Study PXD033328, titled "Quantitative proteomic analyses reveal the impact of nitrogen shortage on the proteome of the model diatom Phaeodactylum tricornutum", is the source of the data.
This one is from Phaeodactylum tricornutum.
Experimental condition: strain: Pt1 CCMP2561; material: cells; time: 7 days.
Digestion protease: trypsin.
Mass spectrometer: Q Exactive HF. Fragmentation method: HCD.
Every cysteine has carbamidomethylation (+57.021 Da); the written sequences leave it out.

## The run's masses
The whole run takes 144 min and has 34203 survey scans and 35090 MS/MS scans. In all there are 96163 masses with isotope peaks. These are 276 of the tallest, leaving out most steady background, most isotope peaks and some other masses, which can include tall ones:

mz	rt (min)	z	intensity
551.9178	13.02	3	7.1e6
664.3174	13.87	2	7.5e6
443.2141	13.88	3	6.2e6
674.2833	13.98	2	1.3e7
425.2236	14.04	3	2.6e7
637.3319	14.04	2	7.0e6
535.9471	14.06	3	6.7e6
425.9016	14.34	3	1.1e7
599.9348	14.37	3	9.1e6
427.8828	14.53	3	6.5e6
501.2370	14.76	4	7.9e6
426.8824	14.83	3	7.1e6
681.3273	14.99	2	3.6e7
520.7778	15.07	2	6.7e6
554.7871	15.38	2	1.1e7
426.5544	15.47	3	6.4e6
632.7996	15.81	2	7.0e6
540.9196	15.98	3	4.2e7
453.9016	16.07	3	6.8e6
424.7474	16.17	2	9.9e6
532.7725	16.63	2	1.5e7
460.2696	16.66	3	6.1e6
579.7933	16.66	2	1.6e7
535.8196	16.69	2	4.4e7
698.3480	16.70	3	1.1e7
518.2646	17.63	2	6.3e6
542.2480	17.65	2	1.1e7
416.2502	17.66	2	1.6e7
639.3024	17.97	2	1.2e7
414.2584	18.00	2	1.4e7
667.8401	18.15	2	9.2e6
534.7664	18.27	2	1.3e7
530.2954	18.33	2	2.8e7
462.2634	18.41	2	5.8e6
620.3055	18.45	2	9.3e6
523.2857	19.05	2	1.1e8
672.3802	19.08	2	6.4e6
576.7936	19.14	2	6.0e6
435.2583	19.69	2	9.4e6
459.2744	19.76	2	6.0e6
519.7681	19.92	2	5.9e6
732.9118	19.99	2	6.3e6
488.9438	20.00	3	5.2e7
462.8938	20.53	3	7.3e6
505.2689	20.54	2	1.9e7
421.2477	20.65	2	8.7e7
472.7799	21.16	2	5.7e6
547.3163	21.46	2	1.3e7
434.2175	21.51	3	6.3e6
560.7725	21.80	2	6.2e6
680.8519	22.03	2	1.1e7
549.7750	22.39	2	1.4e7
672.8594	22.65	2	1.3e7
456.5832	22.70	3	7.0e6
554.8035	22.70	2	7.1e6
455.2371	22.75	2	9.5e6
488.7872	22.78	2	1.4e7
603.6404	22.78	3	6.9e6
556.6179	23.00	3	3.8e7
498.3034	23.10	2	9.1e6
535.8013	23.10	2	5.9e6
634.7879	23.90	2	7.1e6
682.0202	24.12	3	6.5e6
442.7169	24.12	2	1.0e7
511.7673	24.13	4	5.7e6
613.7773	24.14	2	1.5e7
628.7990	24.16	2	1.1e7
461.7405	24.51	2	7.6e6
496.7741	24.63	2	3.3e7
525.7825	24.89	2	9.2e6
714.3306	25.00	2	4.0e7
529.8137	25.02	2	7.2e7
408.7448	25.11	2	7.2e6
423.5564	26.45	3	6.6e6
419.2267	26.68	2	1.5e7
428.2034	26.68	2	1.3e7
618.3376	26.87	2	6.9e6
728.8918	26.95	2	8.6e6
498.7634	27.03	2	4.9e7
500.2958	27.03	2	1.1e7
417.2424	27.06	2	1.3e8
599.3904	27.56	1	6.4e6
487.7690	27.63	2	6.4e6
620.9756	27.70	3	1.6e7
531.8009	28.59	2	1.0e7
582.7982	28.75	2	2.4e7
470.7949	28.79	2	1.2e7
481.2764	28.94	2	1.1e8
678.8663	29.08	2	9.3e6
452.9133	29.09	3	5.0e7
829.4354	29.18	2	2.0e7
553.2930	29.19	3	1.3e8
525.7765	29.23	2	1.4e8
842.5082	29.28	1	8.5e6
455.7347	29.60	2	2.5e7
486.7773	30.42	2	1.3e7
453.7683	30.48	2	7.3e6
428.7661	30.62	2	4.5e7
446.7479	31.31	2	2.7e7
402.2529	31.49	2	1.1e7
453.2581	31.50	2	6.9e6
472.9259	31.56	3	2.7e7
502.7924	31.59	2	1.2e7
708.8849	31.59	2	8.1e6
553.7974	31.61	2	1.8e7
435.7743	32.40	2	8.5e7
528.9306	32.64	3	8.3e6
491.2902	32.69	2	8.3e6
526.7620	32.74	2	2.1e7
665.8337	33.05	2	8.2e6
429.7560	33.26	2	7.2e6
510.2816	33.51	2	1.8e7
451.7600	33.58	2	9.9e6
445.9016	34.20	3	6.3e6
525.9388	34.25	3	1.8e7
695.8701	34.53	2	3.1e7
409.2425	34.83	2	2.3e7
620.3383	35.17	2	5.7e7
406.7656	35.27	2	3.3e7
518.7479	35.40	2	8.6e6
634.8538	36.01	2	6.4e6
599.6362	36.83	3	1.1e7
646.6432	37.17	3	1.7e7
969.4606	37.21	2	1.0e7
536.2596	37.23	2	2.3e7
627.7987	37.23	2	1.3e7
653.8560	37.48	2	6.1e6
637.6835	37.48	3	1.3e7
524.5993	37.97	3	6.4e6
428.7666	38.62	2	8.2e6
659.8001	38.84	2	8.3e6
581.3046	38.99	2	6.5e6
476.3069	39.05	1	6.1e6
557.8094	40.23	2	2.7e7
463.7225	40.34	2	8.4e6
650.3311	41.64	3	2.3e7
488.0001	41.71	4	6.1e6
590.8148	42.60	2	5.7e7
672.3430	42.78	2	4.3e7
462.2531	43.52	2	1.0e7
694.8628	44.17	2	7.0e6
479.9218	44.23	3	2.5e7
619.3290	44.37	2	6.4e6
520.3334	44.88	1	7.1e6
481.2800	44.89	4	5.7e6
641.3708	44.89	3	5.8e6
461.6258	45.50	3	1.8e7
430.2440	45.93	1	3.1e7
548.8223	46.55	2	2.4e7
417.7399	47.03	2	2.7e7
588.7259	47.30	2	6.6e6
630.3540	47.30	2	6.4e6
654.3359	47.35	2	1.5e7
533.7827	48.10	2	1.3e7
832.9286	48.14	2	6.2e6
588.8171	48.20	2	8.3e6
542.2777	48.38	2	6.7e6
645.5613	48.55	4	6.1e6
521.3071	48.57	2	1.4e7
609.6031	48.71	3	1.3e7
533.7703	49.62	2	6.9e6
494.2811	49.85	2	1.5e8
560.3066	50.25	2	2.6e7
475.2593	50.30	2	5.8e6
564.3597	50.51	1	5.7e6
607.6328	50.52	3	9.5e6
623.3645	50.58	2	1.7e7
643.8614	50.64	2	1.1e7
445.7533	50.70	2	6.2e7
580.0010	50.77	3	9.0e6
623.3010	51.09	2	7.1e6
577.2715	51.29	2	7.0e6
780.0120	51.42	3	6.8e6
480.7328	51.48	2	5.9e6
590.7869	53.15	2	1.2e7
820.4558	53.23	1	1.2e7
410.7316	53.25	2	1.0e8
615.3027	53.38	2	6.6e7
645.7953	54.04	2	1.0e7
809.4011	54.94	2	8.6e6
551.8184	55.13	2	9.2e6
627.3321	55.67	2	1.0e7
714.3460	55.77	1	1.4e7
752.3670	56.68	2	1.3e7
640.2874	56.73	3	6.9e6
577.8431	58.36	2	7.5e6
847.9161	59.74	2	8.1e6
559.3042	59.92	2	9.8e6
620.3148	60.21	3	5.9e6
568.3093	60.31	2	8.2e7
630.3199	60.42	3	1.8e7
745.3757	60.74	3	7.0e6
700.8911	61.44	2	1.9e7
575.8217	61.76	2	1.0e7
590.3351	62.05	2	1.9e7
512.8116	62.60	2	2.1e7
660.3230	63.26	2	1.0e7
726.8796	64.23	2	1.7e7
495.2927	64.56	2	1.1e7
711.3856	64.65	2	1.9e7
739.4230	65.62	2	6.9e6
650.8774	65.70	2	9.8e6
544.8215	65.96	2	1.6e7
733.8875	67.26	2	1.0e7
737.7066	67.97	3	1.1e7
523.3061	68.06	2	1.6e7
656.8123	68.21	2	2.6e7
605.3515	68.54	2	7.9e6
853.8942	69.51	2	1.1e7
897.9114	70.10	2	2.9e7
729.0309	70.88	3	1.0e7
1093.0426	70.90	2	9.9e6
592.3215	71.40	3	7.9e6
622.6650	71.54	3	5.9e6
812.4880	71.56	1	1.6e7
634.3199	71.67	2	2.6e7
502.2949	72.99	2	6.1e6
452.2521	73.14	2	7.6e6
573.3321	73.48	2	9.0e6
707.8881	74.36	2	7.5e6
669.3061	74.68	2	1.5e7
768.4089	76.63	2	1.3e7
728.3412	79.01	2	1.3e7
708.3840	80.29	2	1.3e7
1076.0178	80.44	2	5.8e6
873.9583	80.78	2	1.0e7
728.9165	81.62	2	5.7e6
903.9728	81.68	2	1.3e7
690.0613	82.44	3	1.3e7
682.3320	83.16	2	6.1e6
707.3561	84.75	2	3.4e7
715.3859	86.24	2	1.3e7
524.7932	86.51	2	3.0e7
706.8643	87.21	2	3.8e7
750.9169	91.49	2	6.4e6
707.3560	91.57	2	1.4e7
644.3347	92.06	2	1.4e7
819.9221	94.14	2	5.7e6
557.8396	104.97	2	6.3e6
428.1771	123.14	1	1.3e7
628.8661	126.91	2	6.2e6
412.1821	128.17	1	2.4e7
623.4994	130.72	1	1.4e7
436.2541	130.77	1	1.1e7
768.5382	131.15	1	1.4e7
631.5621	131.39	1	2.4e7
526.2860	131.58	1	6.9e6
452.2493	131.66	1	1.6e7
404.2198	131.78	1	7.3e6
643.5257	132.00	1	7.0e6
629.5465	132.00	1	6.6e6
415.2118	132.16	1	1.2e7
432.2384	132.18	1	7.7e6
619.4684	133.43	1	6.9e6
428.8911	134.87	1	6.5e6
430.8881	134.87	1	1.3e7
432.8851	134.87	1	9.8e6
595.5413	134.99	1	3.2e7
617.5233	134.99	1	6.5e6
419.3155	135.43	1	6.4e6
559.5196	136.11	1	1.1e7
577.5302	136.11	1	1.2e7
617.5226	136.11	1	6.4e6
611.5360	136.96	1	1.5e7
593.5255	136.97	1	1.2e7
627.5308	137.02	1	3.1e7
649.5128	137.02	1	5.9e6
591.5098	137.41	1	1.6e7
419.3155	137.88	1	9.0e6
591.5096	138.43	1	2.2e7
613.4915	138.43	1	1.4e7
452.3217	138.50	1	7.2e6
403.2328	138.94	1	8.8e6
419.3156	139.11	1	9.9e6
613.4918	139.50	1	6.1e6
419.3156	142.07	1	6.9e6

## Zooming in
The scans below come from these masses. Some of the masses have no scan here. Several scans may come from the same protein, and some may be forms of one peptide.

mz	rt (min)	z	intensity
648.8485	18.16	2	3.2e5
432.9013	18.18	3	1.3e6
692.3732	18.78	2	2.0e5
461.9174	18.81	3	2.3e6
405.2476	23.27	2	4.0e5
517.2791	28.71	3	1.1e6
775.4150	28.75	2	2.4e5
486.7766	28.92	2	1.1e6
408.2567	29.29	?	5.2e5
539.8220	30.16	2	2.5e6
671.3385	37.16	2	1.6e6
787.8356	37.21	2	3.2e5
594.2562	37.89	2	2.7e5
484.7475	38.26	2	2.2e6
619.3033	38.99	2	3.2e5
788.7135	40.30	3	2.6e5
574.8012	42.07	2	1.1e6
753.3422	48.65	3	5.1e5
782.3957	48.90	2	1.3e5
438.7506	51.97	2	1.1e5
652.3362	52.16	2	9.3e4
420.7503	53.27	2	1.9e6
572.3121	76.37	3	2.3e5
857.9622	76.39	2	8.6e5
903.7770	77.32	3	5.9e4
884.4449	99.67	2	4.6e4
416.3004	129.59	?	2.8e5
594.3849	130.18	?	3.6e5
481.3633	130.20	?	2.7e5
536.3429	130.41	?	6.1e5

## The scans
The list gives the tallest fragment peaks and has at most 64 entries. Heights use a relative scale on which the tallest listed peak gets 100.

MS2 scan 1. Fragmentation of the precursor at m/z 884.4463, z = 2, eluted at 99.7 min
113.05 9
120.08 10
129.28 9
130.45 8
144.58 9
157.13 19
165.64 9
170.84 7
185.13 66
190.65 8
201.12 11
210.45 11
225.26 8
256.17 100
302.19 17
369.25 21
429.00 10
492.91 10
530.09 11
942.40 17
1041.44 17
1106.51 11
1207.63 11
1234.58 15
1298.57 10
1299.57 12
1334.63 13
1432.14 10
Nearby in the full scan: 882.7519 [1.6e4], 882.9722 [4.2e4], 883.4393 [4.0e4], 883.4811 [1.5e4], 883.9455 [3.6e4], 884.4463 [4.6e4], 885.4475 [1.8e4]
Best hit: ALALVQEVEEFGGM[+15.9949]TR via the M+2 peak (0.85); anything else (0.15)
From: Methylmalonyl-coa mutase (PHATRDRAFT_51830, B7FX73)
Ion assignments: y8+ at 942.40; y11+ at 1298.57; b2+ at 185.13; b3+ at 256.17; b4+ at 369.25; y10-CH4SO+ at 1106.51; a2+ at 157.13; imm(F) at 120.08; y11+ isotope at 1299.57

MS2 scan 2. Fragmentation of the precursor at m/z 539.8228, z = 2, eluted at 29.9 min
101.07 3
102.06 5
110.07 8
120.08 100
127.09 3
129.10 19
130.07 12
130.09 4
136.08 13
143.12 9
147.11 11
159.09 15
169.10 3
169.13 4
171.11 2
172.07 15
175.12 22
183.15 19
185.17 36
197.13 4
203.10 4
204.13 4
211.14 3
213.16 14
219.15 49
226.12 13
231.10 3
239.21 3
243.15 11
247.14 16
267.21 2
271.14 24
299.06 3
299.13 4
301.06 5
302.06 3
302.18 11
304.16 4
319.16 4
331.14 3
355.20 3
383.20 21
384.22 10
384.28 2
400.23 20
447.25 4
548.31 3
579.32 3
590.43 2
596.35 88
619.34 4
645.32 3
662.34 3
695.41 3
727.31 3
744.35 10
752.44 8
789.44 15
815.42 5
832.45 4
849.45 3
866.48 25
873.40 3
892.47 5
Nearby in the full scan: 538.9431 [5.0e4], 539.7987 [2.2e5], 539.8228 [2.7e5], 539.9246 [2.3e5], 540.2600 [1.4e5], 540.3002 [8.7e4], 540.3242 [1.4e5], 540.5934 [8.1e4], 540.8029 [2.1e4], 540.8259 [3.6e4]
Best hit: LVNGVPVPQR (0.99)
From: S-adenosylmethionine synthase (PHATRDRAFT_bd913, B7S466)
Ion assignments: y1+ at 175.12; y3+ at 400.23; y5+ at 596.35; y6+ at 695.41; y7+ at 752.44; y8+ at 866.48; b2+ at 213.16; b4+ at 384.22; y3-NH3+ at 383.20; y5-NH3+ at 579.32; y8-NH3+ at 849.45; a2+ at 185.17; int(VNG) at 271.14; imm(Q) at 101.07

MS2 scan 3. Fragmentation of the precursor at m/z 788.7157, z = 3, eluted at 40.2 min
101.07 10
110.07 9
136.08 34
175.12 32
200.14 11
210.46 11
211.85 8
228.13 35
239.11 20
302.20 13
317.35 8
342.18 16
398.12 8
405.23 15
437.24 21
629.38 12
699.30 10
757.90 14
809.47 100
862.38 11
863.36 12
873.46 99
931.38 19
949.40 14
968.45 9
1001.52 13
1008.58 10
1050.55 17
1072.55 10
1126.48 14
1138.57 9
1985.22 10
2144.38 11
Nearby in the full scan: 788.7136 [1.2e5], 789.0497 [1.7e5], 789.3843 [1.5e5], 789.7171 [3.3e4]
Best hit: THSQTSGYSLTEAQPM[+15.9949]NNIIR (0.90)
From: Methylmalonyl-coa mutase (PHATRDRAFT_51830, B7FX73)
Ion assignments: y1+ at 175.12; y5+ at 629.38; y7+ at 873.46; y7++ at 437.24; y8+ at 1001.52; y9+ at 1072.55; b2+ at 239.11; b7+ at 699.30; b8+ at 862.38; b9+ at 949.40; y7-CH4SO+ at 809.47; y7-CH4SO++ at 405.23; b9-H2O+ at 931.38; int(NI-CO) at 200.14; int(NI) at 228.13; int(NNI) at 342.18; imm(Q) at 101.07; imm(H) at 110.07; imm(Y) at 136.08

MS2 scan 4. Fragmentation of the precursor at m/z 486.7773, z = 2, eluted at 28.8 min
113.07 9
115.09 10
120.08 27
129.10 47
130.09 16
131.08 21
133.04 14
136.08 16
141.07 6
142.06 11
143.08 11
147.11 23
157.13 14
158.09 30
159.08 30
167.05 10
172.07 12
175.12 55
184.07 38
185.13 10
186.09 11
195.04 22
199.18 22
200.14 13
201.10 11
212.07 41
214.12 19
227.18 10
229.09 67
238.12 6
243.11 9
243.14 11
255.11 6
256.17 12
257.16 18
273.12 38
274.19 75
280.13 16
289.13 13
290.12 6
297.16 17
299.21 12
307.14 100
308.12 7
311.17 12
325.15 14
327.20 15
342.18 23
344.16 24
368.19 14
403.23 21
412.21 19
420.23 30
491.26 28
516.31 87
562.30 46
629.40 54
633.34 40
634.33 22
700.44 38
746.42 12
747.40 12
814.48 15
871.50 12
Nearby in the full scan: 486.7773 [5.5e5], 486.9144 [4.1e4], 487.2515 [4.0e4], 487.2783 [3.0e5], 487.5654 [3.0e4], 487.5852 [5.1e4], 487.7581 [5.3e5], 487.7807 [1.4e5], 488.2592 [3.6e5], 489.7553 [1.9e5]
Best hit: TGNAIIEVR (0.99)
From: Prohibitin (PTTT1_LOCUS23297, A0A8J9S9C4)
Ion assignments: y1+ at 175.12; y2+ at 274.19; y3+ at 403.23; y4+ at 516.31; y5+ at 629.40; y6+ at 700.44; y7+ at 814.48; y8+ at 871.50; b2+ at 159.08; b3+ at 273.12; b4+ at 344.16; y1-NH3+ at 158.09; y2-NH3+ at 257.16; b2-H2O+ at 141.07; b3-H2O+ at 255.11; a2+ at 131.08; int(GNA) at 243.11

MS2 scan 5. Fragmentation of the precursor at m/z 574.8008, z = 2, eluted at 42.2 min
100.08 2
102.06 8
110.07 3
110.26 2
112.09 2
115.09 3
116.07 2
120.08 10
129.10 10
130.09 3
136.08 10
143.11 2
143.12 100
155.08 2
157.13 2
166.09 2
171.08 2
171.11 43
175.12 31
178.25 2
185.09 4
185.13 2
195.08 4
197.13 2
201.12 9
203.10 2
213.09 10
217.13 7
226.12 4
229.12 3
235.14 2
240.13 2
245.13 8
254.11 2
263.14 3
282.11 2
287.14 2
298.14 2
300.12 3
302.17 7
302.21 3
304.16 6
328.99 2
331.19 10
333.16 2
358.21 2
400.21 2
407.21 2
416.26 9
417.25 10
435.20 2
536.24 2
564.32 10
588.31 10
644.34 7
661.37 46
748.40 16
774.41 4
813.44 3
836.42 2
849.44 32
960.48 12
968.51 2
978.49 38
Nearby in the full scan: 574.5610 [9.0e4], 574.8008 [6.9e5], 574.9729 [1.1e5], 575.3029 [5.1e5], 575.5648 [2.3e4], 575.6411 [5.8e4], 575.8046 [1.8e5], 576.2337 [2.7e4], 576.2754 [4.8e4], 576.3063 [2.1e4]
Best hit: AVETSPFLER (0.99)
From: Histidine kinase/HSP90-like ATPase domain-containing protein (PHATRDRAFT_55230, B7GES3)
Ion assignments: y1+ at 175.12; y2+ at 304.16; y3+ at 417.25; y4+ at 564.32; y5+ at 661.37; y5++ at 331.19; y6+ at 748.40; y7+ at 849.44; y8+ at 978.49; b2+ at 171.11; y2-NH3+ at 287.14; y3-NH3+ at 400.21; y5-NH3+ at 644.34; y8-H2O+ at 960.48; a2+ at 143.12; int(SP) at 185.09; int(VE-CO) at 201.12; int(PF-CO) at 217.13; int(VE) at 229.12; int(PF) at 245.13; int(PFL) at 358.21; imm(E) at 102.06; imm(R-NH3) at 112.09; imm(F) at 120.08

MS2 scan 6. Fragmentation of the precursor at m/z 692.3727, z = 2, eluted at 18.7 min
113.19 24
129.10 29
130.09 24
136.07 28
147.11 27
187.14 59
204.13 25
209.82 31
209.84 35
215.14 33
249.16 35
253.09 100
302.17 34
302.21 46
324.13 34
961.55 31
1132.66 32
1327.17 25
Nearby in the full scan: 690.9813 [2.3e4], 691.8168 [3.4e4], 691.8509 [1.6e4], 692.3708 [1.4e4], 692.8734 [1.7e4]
Best hit: DHAVVVAEYRPK (0.90)
From: rRNA 2'-O-methyltransferase fibrillarin (PHATRDRAFT_48920, B7G8V5)
Ion assignments: y1+ at 147.11; y8+ at 961.55; b2+ at 253.09; b3+ at 324.13; y1-H2O+ at 129.10; y1-NH3+ at 130.09; imm(Y) at 136.07

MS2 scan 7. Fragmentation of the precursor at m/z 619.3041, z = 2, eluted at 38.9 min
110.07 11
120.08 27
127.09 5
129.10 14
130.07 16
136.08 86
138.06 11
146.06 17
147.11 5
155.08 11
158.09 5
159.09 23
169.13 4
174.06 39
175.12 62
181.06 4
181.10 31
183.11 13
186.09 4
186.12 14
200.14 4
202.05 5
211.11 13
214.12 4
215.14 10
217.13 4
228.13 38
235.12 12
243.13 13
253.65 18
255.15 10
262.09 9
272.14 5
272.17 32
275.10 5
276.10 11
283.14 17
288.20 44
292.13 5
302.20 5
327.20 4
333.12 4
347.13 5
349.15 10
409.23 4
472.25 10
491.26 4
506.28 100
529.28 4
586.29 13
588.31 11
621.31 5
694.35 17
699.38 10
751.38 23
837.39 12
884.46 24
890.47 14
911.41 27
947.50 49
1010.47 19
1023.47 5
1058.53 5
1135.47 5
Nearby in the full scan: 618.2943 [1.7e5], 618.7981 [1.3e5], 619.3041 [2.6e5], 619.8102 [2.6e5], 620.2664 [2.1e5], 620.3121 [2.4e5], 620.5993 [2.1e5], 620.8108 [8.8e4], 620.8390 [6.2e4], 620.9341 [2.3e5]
Best hit: LNVCYNAIDR (0.98)
From: Acetyl-coenzyme A synthetase (PHATRDRAFT_22974, B7G9F0)
Ion assignments: y1+ at 175.12; y5+ at 588.31; y6+ at 751.38; y7+ at 911.41; y8+ at 1010.47; b2+ at 228.13; b3+ at 327.20; y1-NH3+ at 158.09; y2-H2O+ at 272.14; b2-NH3+ at 211.11; a2+ at 200.14; imm(Y) at 136.08
Looks chimeric with: YQGPVNEYIR, 2+, precursor 619.81. Ions: y2+ at 288.20; b2+ at 292.13; b3+ at 349.15; y5+ at 694.35; y7+ at 890.47; y8+ at 947.50

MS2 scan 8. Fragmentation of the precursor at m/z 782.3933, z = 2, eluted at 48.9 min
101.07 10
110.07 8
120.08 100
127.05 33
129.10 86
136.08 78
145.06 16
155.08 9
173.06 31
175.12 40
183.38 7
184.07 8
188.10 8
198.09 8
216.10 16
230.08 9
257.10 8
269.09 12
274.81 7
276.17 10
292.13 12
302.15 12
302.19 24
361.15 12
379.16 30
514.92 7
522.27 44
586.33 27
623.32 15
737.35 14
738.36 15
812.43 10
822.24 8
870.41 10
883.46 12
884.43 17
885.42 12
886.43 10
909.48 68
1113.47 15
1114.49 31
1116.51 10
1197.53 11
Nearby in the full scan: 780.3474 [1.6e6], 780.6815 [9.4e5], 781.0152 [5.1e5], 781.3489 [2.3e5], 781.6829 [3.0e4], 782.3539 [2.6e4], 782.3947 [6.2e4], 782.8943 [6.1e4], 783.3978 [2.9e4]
Best hit: NTYIYPPEPSINR (0.99)
From: Methylmalonyl-coa mutase (PHATRDRAFT_51830, B7FX73)
Ion assignments: y1+ at 175.12; y7+ at 812.43; y8+ at 909.48; b2+ at 216.10; b3+ at 379.16; b2-H2O+ at 198.09; b3-H2O+ at 361.15; a2+ at 188.10; imm(Y) at 136.08

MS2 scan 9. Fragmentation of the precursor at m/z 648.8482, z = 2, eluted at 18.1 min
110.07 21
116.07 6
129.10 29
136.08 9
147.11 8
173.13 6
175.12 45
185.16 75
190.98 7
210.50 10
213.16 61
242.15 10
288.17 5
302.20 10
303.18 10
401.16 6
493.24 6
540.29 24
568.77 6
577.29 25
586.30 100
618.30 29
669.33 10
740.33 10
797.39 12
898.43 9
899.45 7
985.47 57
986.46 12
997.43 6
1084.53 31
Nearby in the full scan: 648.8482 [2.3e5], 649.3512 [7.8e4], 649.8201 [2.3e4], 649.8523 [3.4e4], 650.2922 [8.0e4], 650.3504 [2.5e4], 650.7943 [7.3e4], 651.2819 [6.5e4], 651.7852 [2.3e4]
Best hit: VLVSTQEHIDR (0.99)
From: Isocitrate lyase (PHATRDRAFT_51088, B7G518)
Ion assignments: y1+ at 175.12; y4+ at 540.29; y5+ at 669.33; y6+ at 797.39; y7+ at 898.43; y8+ at 985.47; y8++ at 493.24; y9+ at 1084.53; b2+ at 213.16; a2+ at 185.16; imm(H) at 110.07

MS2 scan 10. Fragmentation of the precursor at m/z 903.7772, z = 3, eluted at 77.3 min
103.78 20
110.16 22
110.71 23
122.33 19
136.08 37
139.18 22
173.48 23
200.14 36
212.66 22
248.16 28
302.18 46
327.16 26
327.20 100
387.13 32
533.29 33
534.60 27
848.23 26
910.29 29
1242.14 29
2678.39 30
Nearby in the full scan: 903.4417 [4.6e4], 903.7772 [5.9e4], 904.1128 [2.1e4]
Best hit: NIVYLPNTGGGNGSSGGGSNM[+15.9949]LLGIDTK (0.60); anything else (0.40)
From: Prohibitin (PTTT1_LOCUS23297, A0A8J9S9C4), if the peptide is right
Ion assignments: y2+ at 248.16; y5+ at 533.29; b3+ at 327.20; a2+ at 200.14; imm(Y) at 136.08

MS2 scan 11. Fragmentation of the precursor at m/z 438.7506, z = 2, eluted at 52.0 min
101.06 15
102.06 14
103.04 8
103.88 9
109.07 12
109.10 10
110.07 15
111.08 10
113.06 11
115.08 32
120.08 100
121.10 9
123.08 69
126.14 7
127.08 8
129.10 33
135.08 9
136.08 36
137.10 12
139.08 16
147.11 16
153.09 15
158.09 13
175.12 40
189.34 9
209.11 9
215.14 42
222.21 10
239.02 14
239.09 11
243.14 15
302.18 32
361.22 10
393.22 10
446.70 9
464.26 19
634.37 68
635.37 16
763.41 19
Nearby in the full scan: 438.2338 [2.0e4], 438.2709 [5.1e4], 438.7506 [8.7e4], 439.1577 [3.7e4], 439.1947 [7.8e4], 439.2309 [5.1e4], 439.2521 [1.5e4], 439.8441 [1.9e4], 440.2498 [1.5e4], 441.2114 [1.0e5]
Best hit: LEGLAAFR (0.98)
From: Enoyl-CoA hydratase (PTTT1_LOCUS54070, A0A8J9XDE3)
Ion assignments: y1+ at 175.12; y3+ at 393.22; y4+ at 464.26; y6+ at 634.37; y7+ at 763.41; b2+ at 243.14; y1-NH3+ at 158.09; a2+ at 215.14; imm(E) at 102.06; imm(F) at 120.08

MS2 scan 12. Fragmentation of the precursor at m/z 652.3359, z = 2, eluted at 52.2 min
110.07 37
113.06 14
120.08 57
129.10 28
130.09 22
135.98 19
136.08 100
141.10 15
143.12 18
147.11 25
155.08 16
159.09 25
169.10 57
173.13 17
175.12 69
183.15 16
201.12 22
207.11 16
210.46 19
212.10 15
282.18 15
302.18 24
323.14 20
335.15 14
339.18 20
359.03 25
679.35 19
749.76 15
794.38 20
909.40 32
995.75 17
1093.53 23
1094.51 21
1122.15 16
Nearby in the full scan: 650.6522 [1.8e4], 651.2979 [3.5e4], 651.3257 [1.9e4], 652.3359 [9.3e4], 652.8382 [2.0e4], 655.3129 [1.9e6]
Best hit: IPAIDDAAQFSR (0.99)
From: Isocitrate lyase (PHATRDRAFT_51088, B7G518)
Ion assignments: y1+ at 175.12; y6+ at 679.35; y7+ at 794.38; y8+ at 909.40; y10+ at 1093.53; b3+ at 282.18; a2+ at 183.15; imm(F) at 120.08

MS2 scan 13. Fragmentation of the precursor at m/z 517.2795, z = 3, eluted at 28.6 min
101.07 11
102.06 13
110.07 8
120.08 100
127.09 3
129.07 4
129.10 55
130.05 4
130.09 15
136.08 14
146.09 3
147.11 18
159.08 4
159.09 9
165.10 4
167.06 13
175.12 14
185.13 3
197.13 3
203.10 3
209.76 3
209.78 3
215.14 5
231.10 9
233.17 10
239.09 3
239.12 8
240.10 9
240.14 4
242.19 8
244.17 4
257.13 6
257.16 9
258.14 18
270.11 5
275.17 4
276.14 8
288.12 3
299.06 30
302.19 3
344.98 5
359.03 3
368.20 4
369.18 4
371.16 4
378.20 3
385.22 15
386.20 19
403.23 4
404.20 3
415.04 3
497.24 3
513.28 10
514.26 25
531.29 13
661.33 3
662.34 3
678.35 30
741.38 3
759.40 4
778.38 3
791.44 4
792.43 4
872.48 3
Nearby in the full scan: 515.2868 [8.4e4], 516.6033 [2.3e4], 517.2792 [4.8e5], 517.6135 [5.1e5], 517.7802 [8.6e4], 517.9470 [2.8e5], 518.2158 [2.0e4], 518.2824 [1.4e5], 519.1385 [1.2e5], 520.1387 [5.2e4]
Best hit: LKTEGTELFQQQK (0.99)
From: peptidylprolyl isomerase (PHATRDRAFT_23164, B7GAC9)
Ion assignments: y1+ at 147.11; y2+ at 275.17; y3+ at 403.23; y4+ at 531.29; y5+ at 678.35; y6+ at 791.44; b2+ at 242.19; b7+ at 759.40; b8+ at 872.48; y1-H2O+ at 129.10; y1-NH3+ at 130.09; y2-H2O+ at 257.16; y2-NH3+ at 258.14; y3-H2O+ at 385.22; y3-NH3+ at 386.20; y4-H2O+ at 513.28; y4-NH3+ at 514.26; y5-NH3+ at 661.33; b7-H2O+ at 741.38; int(GT) at 159.08; int(TE-CO) at 203.10; int(TE) at 231.10; int(TEG-H2O) at 270.11; int(FQ) at 276.14; int(TEG) at 288.12; int(FQQ) at 404.20; imm(Q) at 101.07; imm(E) at 102.06; imm(F) at 120.08

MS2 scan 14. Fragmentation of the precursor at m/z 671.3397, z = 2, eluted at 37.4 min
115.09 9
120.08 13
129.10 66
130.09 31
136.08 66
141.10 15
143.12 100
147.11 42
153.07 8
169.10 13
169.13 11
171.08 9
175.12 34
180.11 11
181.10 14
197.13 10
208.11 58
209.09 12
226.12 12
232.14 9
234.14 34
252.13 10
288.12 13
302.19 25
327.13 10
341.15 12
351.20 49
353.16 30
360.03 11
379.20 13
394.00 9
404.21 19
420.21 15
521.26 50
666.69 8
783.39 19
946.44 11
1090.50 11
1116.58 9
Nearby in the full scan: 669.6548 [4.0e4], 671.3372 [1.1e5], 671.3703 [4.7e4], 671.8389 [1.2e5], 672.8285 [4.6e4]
Best hit: QPGIYYVTGESK (0.99)
From: Histidine kinase/HSP90-like ATPase domain-containing protein (PHATRDRAFT_55230, B7GES3)
Ion assignments: y1+ at 147.11; y2+ at 234.14; y4+ at 420.21; y5+ at 521.26; y7+ at 783.39; y8+ at 946.44; b2+ at 226.12; y1-H2O+ at 129.10; y1-NH3+ at 130.09; b2-H2O+ at 208.11; b2-NH3+ at 209.09; b4-NH3+ at 379.20; int(TGE) at 288.12; int(YY) at 327.13; imm(Y) at 136.08

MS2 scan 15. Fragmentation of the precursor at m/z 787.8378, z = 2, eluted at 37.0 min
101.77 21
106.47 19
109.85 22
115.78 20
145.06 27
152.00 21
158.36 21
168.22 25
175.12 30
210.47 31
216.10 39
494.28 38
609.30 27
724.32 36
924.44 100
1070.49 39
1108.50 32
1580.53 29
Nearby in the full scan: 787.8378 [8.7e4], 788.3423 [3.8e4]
Best hit: SGEEM[+15.9949]TSLDDYVGR (0.90)
From: Histidine kinase/HSP90-like ATPase domain-containing protein (PHATRDRAFT_55230, B7GES3)
Ion assignments: y1+ at 175.12; y4+ at 494.28; y5+ at 609.30; y6+ at 724.32; y8+ at 924.44; b2+ at 145.06

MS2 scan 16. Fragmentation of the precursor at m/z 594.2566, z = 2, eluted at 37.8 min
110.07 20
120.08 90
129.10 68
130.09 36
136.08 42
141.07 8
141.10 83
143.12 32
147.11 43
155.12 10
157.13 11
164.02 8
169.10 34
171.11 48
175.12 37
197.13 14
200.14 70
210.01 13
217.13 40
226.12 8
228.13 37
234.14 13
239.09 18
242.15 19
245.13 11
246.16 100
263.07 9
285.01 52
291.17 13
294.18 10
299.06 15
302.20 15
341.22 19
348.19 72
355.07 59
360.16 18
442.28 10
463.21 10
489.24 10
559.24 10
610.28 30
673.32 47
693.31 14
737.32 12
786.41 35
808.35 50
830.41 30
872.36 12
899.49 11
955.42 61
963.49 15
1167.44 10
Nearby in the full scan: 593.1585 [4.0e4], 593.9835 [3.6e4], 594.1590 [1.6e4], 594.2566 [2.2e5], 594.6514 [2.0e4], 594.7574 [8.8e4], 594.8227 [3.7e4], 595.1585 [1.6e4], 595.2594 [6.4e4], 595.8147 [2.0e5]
Best hit: APFDM[+15.9949]FDGGSK (0.99)
From: Histidine kinase/HSP90-like ATPase domain-containing protein (PHATRDRAFT_55230, B7GES3)
Ion assignments: y1+ at 147.11; y2+ at 234.14; y3+ at 291.17; y4+ at 348.19; y5+ at 463.21; y6+ at 610.28; y8+ at 872.36; b2+ at 169.10; y1-H2O+ at 129.10; y1-NH3+ at 130.09; y8-CH4SO+ at 808.35; y9-CH4SO+ at 955.42; a2+ at 141.10; int(PFD) at 360.16; imm(F) at 120.08

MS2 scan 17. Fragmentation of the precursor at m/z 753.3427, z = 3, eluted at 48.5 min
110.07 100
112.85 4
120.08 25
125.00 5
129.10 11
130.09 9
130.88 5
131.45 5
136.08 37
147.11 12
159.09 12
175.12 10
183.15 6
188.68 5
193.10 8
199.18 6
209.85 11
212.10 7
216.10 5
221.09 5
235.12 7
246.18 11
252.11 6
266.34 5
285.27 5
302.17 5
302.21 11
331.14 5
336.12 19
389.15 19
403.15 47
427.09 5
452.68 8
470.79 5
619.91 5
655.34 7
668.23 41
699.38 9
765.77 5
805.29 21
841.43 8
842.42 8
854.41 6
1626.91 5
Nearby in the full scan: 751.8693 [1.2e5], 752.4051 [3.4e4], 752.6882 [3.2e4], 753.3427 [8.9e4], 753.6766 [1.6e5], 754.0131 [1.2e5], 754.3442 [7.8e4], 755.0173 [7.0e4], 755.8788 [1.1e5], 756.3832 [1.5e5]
Best hit: HNDDDAHVWSSEAGGSFTVVK (0.90)
From: Histidine kinase/HSP90-like ATPase domain-containing protein (PHATRDRAFT_55230, B7GES3)
Ion assignments: y1+ at 147.11; y2+ at 246.18; b2+ at 252.11; b6+ at 668.23; b7+ at 805.29; b7++ at 403.15; b8++ at 452.68; y1-H2O+ at 129.10; y1-NH3+ at 130.09; imm(H) at 110.07; imm(F) at 120.08; imm(W) at 159.09

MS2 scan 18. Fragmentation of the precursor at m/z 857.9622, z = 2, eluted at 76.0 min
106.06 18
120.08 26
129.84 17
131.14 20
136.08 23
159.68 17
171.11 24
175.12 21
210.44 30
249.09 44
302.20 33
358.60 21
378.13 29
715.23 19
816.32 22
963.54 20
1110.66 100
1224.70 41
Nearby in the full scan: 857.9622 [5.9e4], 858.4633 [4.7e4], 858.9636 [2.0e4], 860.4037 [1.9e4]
Best hit: TM[+15.9949]EINPQNSIIVALR (0.90)
From: Histidine kinase/HSP90-like ATPase domain-containing protein (PHATRDRAFT_55230, B7GES3)
Ion assignments: y1+ at 175.12; y10+ at 1110.66; y11+ at 1224.70; b2+ at 249.09; b3+ at 378.13; int(VA) at 171.11

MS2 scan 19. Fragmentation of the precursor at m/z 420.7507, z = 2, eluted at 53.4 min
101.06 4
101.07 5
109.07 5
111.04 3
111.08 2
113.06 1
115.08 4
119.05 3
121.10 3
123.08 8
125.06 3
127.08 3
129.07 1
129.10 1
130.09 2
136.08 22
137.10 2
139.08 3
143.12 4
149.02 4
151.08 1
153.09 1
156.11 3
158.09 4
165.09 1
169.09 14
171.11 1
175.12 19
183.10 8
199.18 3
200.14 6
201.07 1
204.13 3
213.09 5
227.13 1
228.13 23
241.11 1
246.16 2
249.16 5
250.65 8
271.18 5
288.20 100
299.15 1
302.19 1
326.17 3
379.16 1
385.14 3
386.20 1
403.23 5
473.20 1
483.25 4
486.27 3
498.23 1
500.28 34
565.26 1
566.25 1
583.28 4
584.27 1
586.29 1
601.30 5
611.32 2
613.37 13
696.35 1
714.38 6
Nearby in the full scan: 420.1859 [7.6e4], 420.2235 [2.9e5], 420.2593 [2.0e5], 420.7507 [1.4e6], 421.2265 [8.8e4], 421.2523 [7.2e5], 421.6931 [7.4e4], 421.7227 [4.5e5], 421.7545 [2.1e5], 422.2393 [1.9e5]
Best hit: GGILPDIR (0.99)
From: Prohibitin (PTTT1_LOCUS23297, A0A8J9S9C4)
Ion assignments: y1+ at 175.12; y2+ at 288.20; y3+ at 403.23; y4+ at 500.28; y4++ at 250.65; y5+ at 613.37; b3+ at 228.13; y1-NH3+ at 158.09; y2-NH3+ at 271.18; y3-NH3+ at 386.20; y4-NH3+ at 483.25; a3+ at 200.14; int(GI-CO) at 143.12; int(GI) at 171.11; int(PD) at 213.09; int(LPD) at 326.17

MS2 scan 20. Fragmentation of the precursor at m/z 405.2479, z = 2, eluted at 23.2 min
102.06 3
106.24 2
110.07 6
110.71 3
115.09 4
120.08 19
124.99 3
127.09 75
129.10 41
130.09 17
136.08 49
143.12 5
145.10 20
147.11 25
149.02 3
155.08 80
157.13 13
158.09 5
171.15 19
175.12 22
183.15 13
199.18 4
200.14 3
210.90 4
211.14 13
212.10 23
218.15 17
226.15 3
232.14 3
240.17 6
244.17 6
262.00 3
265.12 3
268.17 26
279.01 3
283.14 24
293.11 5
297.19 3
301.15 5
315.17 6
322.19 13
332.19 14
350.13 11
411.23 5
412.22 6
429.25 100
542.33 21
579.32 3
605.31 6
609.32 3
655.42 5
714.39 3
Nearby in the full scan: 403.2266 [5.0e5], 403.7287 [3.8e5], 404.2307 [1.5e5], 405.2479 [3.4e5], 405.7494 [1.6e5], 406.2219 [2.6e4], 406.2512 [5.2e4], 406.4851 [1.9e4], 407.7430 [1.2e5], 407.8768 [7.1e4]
Best hit: GPLIPNAK (0.99)
From: peptidylprolyl isomerase (PHATRDRAFT_23164, B7GAC9)
Ion assignments: y1+ at 147.11; y2+ at 218.15; y3+ at 332.19; y4+ at 429.25; y5+ at 542.33; y6+ at 655.42; b2+ at 155.08; b3+ at 268.17; y1-H2O+ at 129.10; y1-NH3+ at 130.09; y2-H2O+ at 200.14; y3-NH3+ at 315.17; y4-NH3+ at 412.22; a2+ at 127.09; a3+ at 240.17; int(PL-CO) at 183.15; int(PL) at 211.14; int(PN) at 212.10; int(PNA) at 283.14

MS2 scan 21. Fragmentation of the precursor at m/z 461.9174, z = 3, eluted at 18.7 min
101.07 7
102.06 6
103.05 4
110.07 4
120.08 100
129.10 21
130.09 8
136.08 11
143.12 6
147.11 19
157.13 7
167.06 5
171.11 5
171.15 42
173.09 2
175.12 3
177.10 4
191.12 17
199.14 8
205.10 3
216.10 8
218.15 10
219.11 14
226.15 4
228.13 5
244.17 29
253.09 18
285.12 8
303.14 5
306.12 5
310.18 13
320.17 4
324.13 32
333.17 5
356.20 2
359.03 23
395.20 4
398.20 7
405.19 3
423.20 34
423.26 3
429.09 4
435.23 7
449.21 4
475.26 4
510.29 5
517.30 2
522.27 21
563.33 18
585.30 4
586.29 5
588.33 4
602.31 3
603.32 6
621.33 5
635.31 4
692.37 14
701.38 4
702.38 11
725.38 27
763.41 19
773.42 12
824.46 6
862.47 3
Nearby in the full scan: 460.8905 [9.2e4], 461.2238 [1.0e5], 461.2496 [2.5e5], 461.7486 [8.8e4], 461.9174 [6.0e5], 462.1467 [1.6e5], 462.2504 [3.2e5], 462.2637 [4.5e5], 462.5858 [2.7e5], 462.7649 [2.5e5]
The same neutral mass as scan 6, at another charge and at about the same time. Recurring here: that scan's b2+, b3+ and y1+.
Best hit: DHAVVVAEYRPK (0.99)
From: rRNA 2'-O-methyltransferase fibrillarin (PHATRDRAFT_48920, B7G8V5)
Ion assignments: y1+ at 147.11; y2+ at 244.17; y4+ at 563.33; y6+ at 763.41; y7+ at 862.47; b2+ at 253.09; b3+ at 324.13; b4+ at 423.20; b5+ at 522.27; b6+ at 621.33; b7+ at 692.37; y1-H2O+ at 129.10; y1-NH3+ at 130.09; y2-H2O+ at 226.15; b3-H2O+ at 306.12; b4-H2O+ at 405.19; b6-H2O+ at 603.32; a4+ at 395.20; int(EYR) at 449.21; imm(E) at 102.06; imm(H) at 110.07; imm(Y) at 136.08
Looks chimeric with: VVSQSLYK, 2+, precursor 462.26. Ions: b2+ at 199.14; y2+ at 310.18; y3+ at 423.26; y4+ at 510.29; y6+ at 725.38; y7+ at 824.46

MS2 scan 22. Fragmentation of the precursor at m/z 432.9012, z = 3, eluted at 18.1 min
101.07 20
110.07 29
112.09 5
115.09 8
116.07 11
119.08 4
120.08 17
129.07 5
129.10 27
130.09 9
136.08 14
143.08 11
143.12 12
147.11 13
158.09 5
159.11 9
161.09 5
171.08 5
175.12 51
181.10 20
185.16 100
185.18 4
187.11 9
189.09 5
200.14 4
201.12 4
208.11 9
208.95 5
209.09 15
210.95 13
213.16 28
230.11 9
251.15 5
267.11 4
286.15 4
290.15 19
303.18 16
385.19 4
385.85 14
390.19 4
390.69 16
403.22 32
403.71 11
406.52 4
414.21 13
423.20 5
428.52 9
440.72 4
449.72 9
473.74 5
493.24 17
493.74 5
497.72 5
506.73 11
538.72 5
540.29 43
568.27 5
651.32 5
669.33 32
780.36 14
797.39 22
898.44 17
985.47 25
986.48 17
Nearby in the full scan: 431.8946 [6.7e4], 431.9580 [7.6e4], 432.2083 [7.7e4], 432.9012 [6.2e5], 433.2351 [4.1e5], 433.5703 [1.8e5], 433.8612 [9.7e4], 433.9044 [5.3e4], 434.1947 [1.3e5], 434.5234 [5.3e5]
Same neutral mass as scan 9, at another charge and at about the same time. The peaks in common include scan 9's b2+, y1+, y4+, y5+, y6+, y7+, y8+ and y8++.
Best hit: VLVSTQEHIDR (0.99)
From: Isocitrate lyase (PHATRDRAFT_51088, B7G518)
Ion assignments: y1+ at 175.12; y2+ at 290.15; y4+ at 540.29; y5+ at 669.33; y6+ at 797.39; y7+ at 898.44; y7++ at 449.72; y8+ at 985.47; y8++ at 493.24; b2+ at 213.16; y1-NH3+ at 158.09; y5-H2O+ at 651.32; y6-NH3+ at 780.36; y6-H2O++ at 390.19; y6-NH3++ at 390.69; y7-H2O++ at 440.72; a2+ at 185.16; int(VS-CO) at 159.11; int(ST-CO) at 161.09; int(ST-H2O) at 171.08; int(VS) at 187.11; int(ST) at 189.09; int(TQ) at 230.11; int(EH) at 267.11; imm(Q) at 101.07; imm(H) at 110.07; imm(R-NH3) at 112.09

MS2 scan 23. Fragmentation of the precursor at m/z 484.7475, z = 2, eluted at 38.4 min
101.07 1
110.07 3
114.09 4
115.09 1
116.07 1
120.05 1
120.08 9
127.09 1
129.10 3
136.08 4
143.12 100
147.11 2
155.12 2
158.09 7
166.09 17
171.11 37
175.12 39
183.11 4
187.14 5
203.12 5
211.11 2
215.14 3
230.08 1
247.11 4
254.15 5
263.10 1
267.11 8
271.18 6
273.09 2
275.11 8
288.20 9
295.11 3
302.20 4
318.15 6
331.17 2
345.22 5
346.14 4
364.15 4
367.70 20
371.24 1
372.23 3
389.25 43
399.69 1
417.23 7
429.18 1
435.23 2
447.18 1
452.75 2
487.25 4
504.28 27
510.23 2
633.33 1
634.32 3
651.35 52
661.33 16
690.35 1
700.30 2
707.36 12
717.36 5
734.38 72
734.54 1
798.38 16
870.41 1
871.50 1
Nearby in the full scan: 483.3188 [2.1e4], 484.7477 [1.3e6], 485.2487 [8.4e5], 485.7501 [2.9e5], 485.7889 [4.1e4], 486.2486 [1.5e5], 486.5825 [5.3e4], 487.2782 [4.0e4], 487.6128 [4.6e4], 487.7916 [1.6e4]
Best hit: AVM[+15.9949]FDTLR (0.99)
From: Prohibitin (PTTT1_LOCUS23297, A0A8J9S9C4)
Ion assignments: y1+ at 175.12; y2+ at 288.20; y3+ at 389.25; y4+ at 504.28; y5+ at 651.35; y6+ at 798.38; y6++ at 399.69; b2+ at 171.11; b3+ at 318.15; y1-NH3+ at 158.09; y2-NH3+ at 271.18; y3-H2O+ at 371.24; y3-NH3+ at 372.23; y4-NH3+ at 487.25; y5-H2O+ at 633.33; y5-NH3+ at 634.32; y6-CH4SO+ at 734.38; y6-CH4SO++ at 367.70; b3-CH4SO+ at 254.15; a2+ at 143.12; precursor-CH4SO++ at 452.75; int(TL-CO) at 187.14; int(TL) at 215.14; int(VM[+15.9949]) at 247.11; int(FD) at 263.10; int(M[+15.9949]F-CO) at 267.11; int(M[+15.9949]F) at 295.11; int(FDT-H2O) at 346.14; int(FDT) at 364.15; imm(F) at 120.08

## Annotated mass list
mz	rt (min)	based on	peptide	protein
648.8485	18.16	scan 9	VLVSTQEHIDR	Isocitrate lyase (B7G518)
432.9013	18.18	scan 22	VLVSTQEHIDR	Isocitrate lyase (B7G518)
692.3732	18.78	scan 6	DHAVVVAEYRPK	rRNA 2'-O-methyltransferase fibrillarin (B7G8V5)
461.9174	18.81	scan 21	DHAVVVAEYRPK	rRNA 2'-O-methyltransferase fibrillarin (B7G8V5)
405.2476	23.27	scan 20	GPLIPNAK	peptidylprolyl isomerase (B7GAC9)
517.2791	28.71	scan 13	LKTEGTELFQQQK	peptidylprolyl isomerase (B7GAC9)
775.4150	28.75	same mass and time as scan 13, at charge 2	LKTEGTELFQQQK	peptidylprolyl isomerase (B7GAC9)
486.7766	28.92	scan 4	TGNAIIEVR	Prohibitin (A0A8J9S9C4)
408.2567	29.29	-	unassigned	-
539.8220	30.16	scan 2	LVNGVPVPQR	S-adenosylmethionine synthase (B7S466)
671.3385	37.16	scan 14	QPGIYYVTGESK	Histidine kinase/HSP90-like ATPase domain-containing protein (B7GES3)
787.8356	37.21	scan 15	SGEEM[+15.9949]TSLDDYVGR	Histidine kinase/HSP90-like ATPase domain-containing protein (B7GES3)
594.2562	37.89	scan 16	APFDM[+15.9949]FDGGSK	Histidine kinase/HSP90-like ATPase domain-containing protein (B7GES3)
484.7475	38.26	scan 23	AVM[+15.9949]FDTLR	Prohibitin (A0A8J9S9C4)
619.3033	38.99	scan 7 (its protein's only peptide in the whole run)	LNVCYNAIDR	Acetyl-coenzyme A synthetase (B7G9F0) (rests on one peptide)
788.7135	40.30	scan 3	THSQTSGYSLTEAQPM[+15.9949]NNIIR	Methylmalonyl-coa mutase (B7FX73)
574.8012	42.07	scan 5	AVETSPFLER	Histidine kinase/HSP90-like ATPase domain-containing protein (B7GES3)
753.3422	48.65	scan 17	HNDDDAHVWSSEAGGSFTVVK	Histidine kinase/HSP90-like ATPase domain-containing protein (B7GES3)
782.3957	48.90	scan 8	NTYIYPPEPSINR	Methylmalonyl-coa mutase (B7FX73)
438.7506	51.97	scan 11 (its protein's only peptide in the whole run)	LEGLAAFR	Enoyl-CoA hydratase (A0A8J9XDE3) (rests on one peptide)
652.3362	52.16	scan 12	IPAIDDAAQFSR	Isocitrate lyase (B7G518)
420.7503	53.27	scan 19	GGILPDIR	Prohibitin (A0A8J9S9C4)
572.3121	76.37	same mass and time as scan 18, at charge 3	TM[+15.9949]EINPQNSIIVALR	Histidine kinase/HSP90-like ATPase domain-containing protein (B7GES3)
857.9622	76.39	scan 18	TM[+15.9949]EINPQNSIIVALR	Histidine kinase/HSP90-like ATPase domain-containing protein (B7GES3)
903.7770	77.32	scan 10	NIVYLPNTGGGNGSSGGGSNM[+15.9949]LLGIDTK (uncertain)	Prohibitin (A0A8J9S9C4), if the peptide is right
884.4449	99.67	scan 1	ALALVQEVEEFGGM[+15.9949]TR via the M+2 peak	Methylmalonyl-coa mutase (B7FX73)
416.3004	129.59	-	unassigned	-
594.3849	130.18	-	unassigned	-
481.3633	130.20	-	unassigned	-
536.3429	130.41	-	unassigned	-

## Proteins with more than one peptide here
- Scans 1, 3 and 8: 3 peptides of Methylmalonyl-coa mutase (PHATRDRAFT_51830, B7FX73). These scans cover residues 177-189, 299-319 and 392-407 of its 719 residues.
- Scans 4, 19 and 23: 3 peptides of Prohibitin (PTTT1_LOCUS23297, A0A8J9S9C4). These scans cover residues 36-51 and 232-240 of its 284 residues. Scan 10 may belong here too.
- Scans 5, 14, 15, 16, 17 and 18: 6 peptides of Histidine kinase/HSP90-like ATPase domain-containing protein (PHATRDRAFT_55230, B7GES3). These scans cover residues 143-163, 323-333, 448-461, 466-477, 479-488 and 611-625 of its 709 residues.
- Scans 9, 12 and 22: 2 peptides of Isocitrate lyase (PHATRDRAFT_51088, B7G518). These scans cover residues 267-277 and 452-463 of its 593 residues.
- Scans 13 and 20: 2 peptides of peptidylprolyl isomerase (PHATRDRAFT_23164, B7GAC9). These scans cover residues 148-160 and 304-311 of its 489 residues.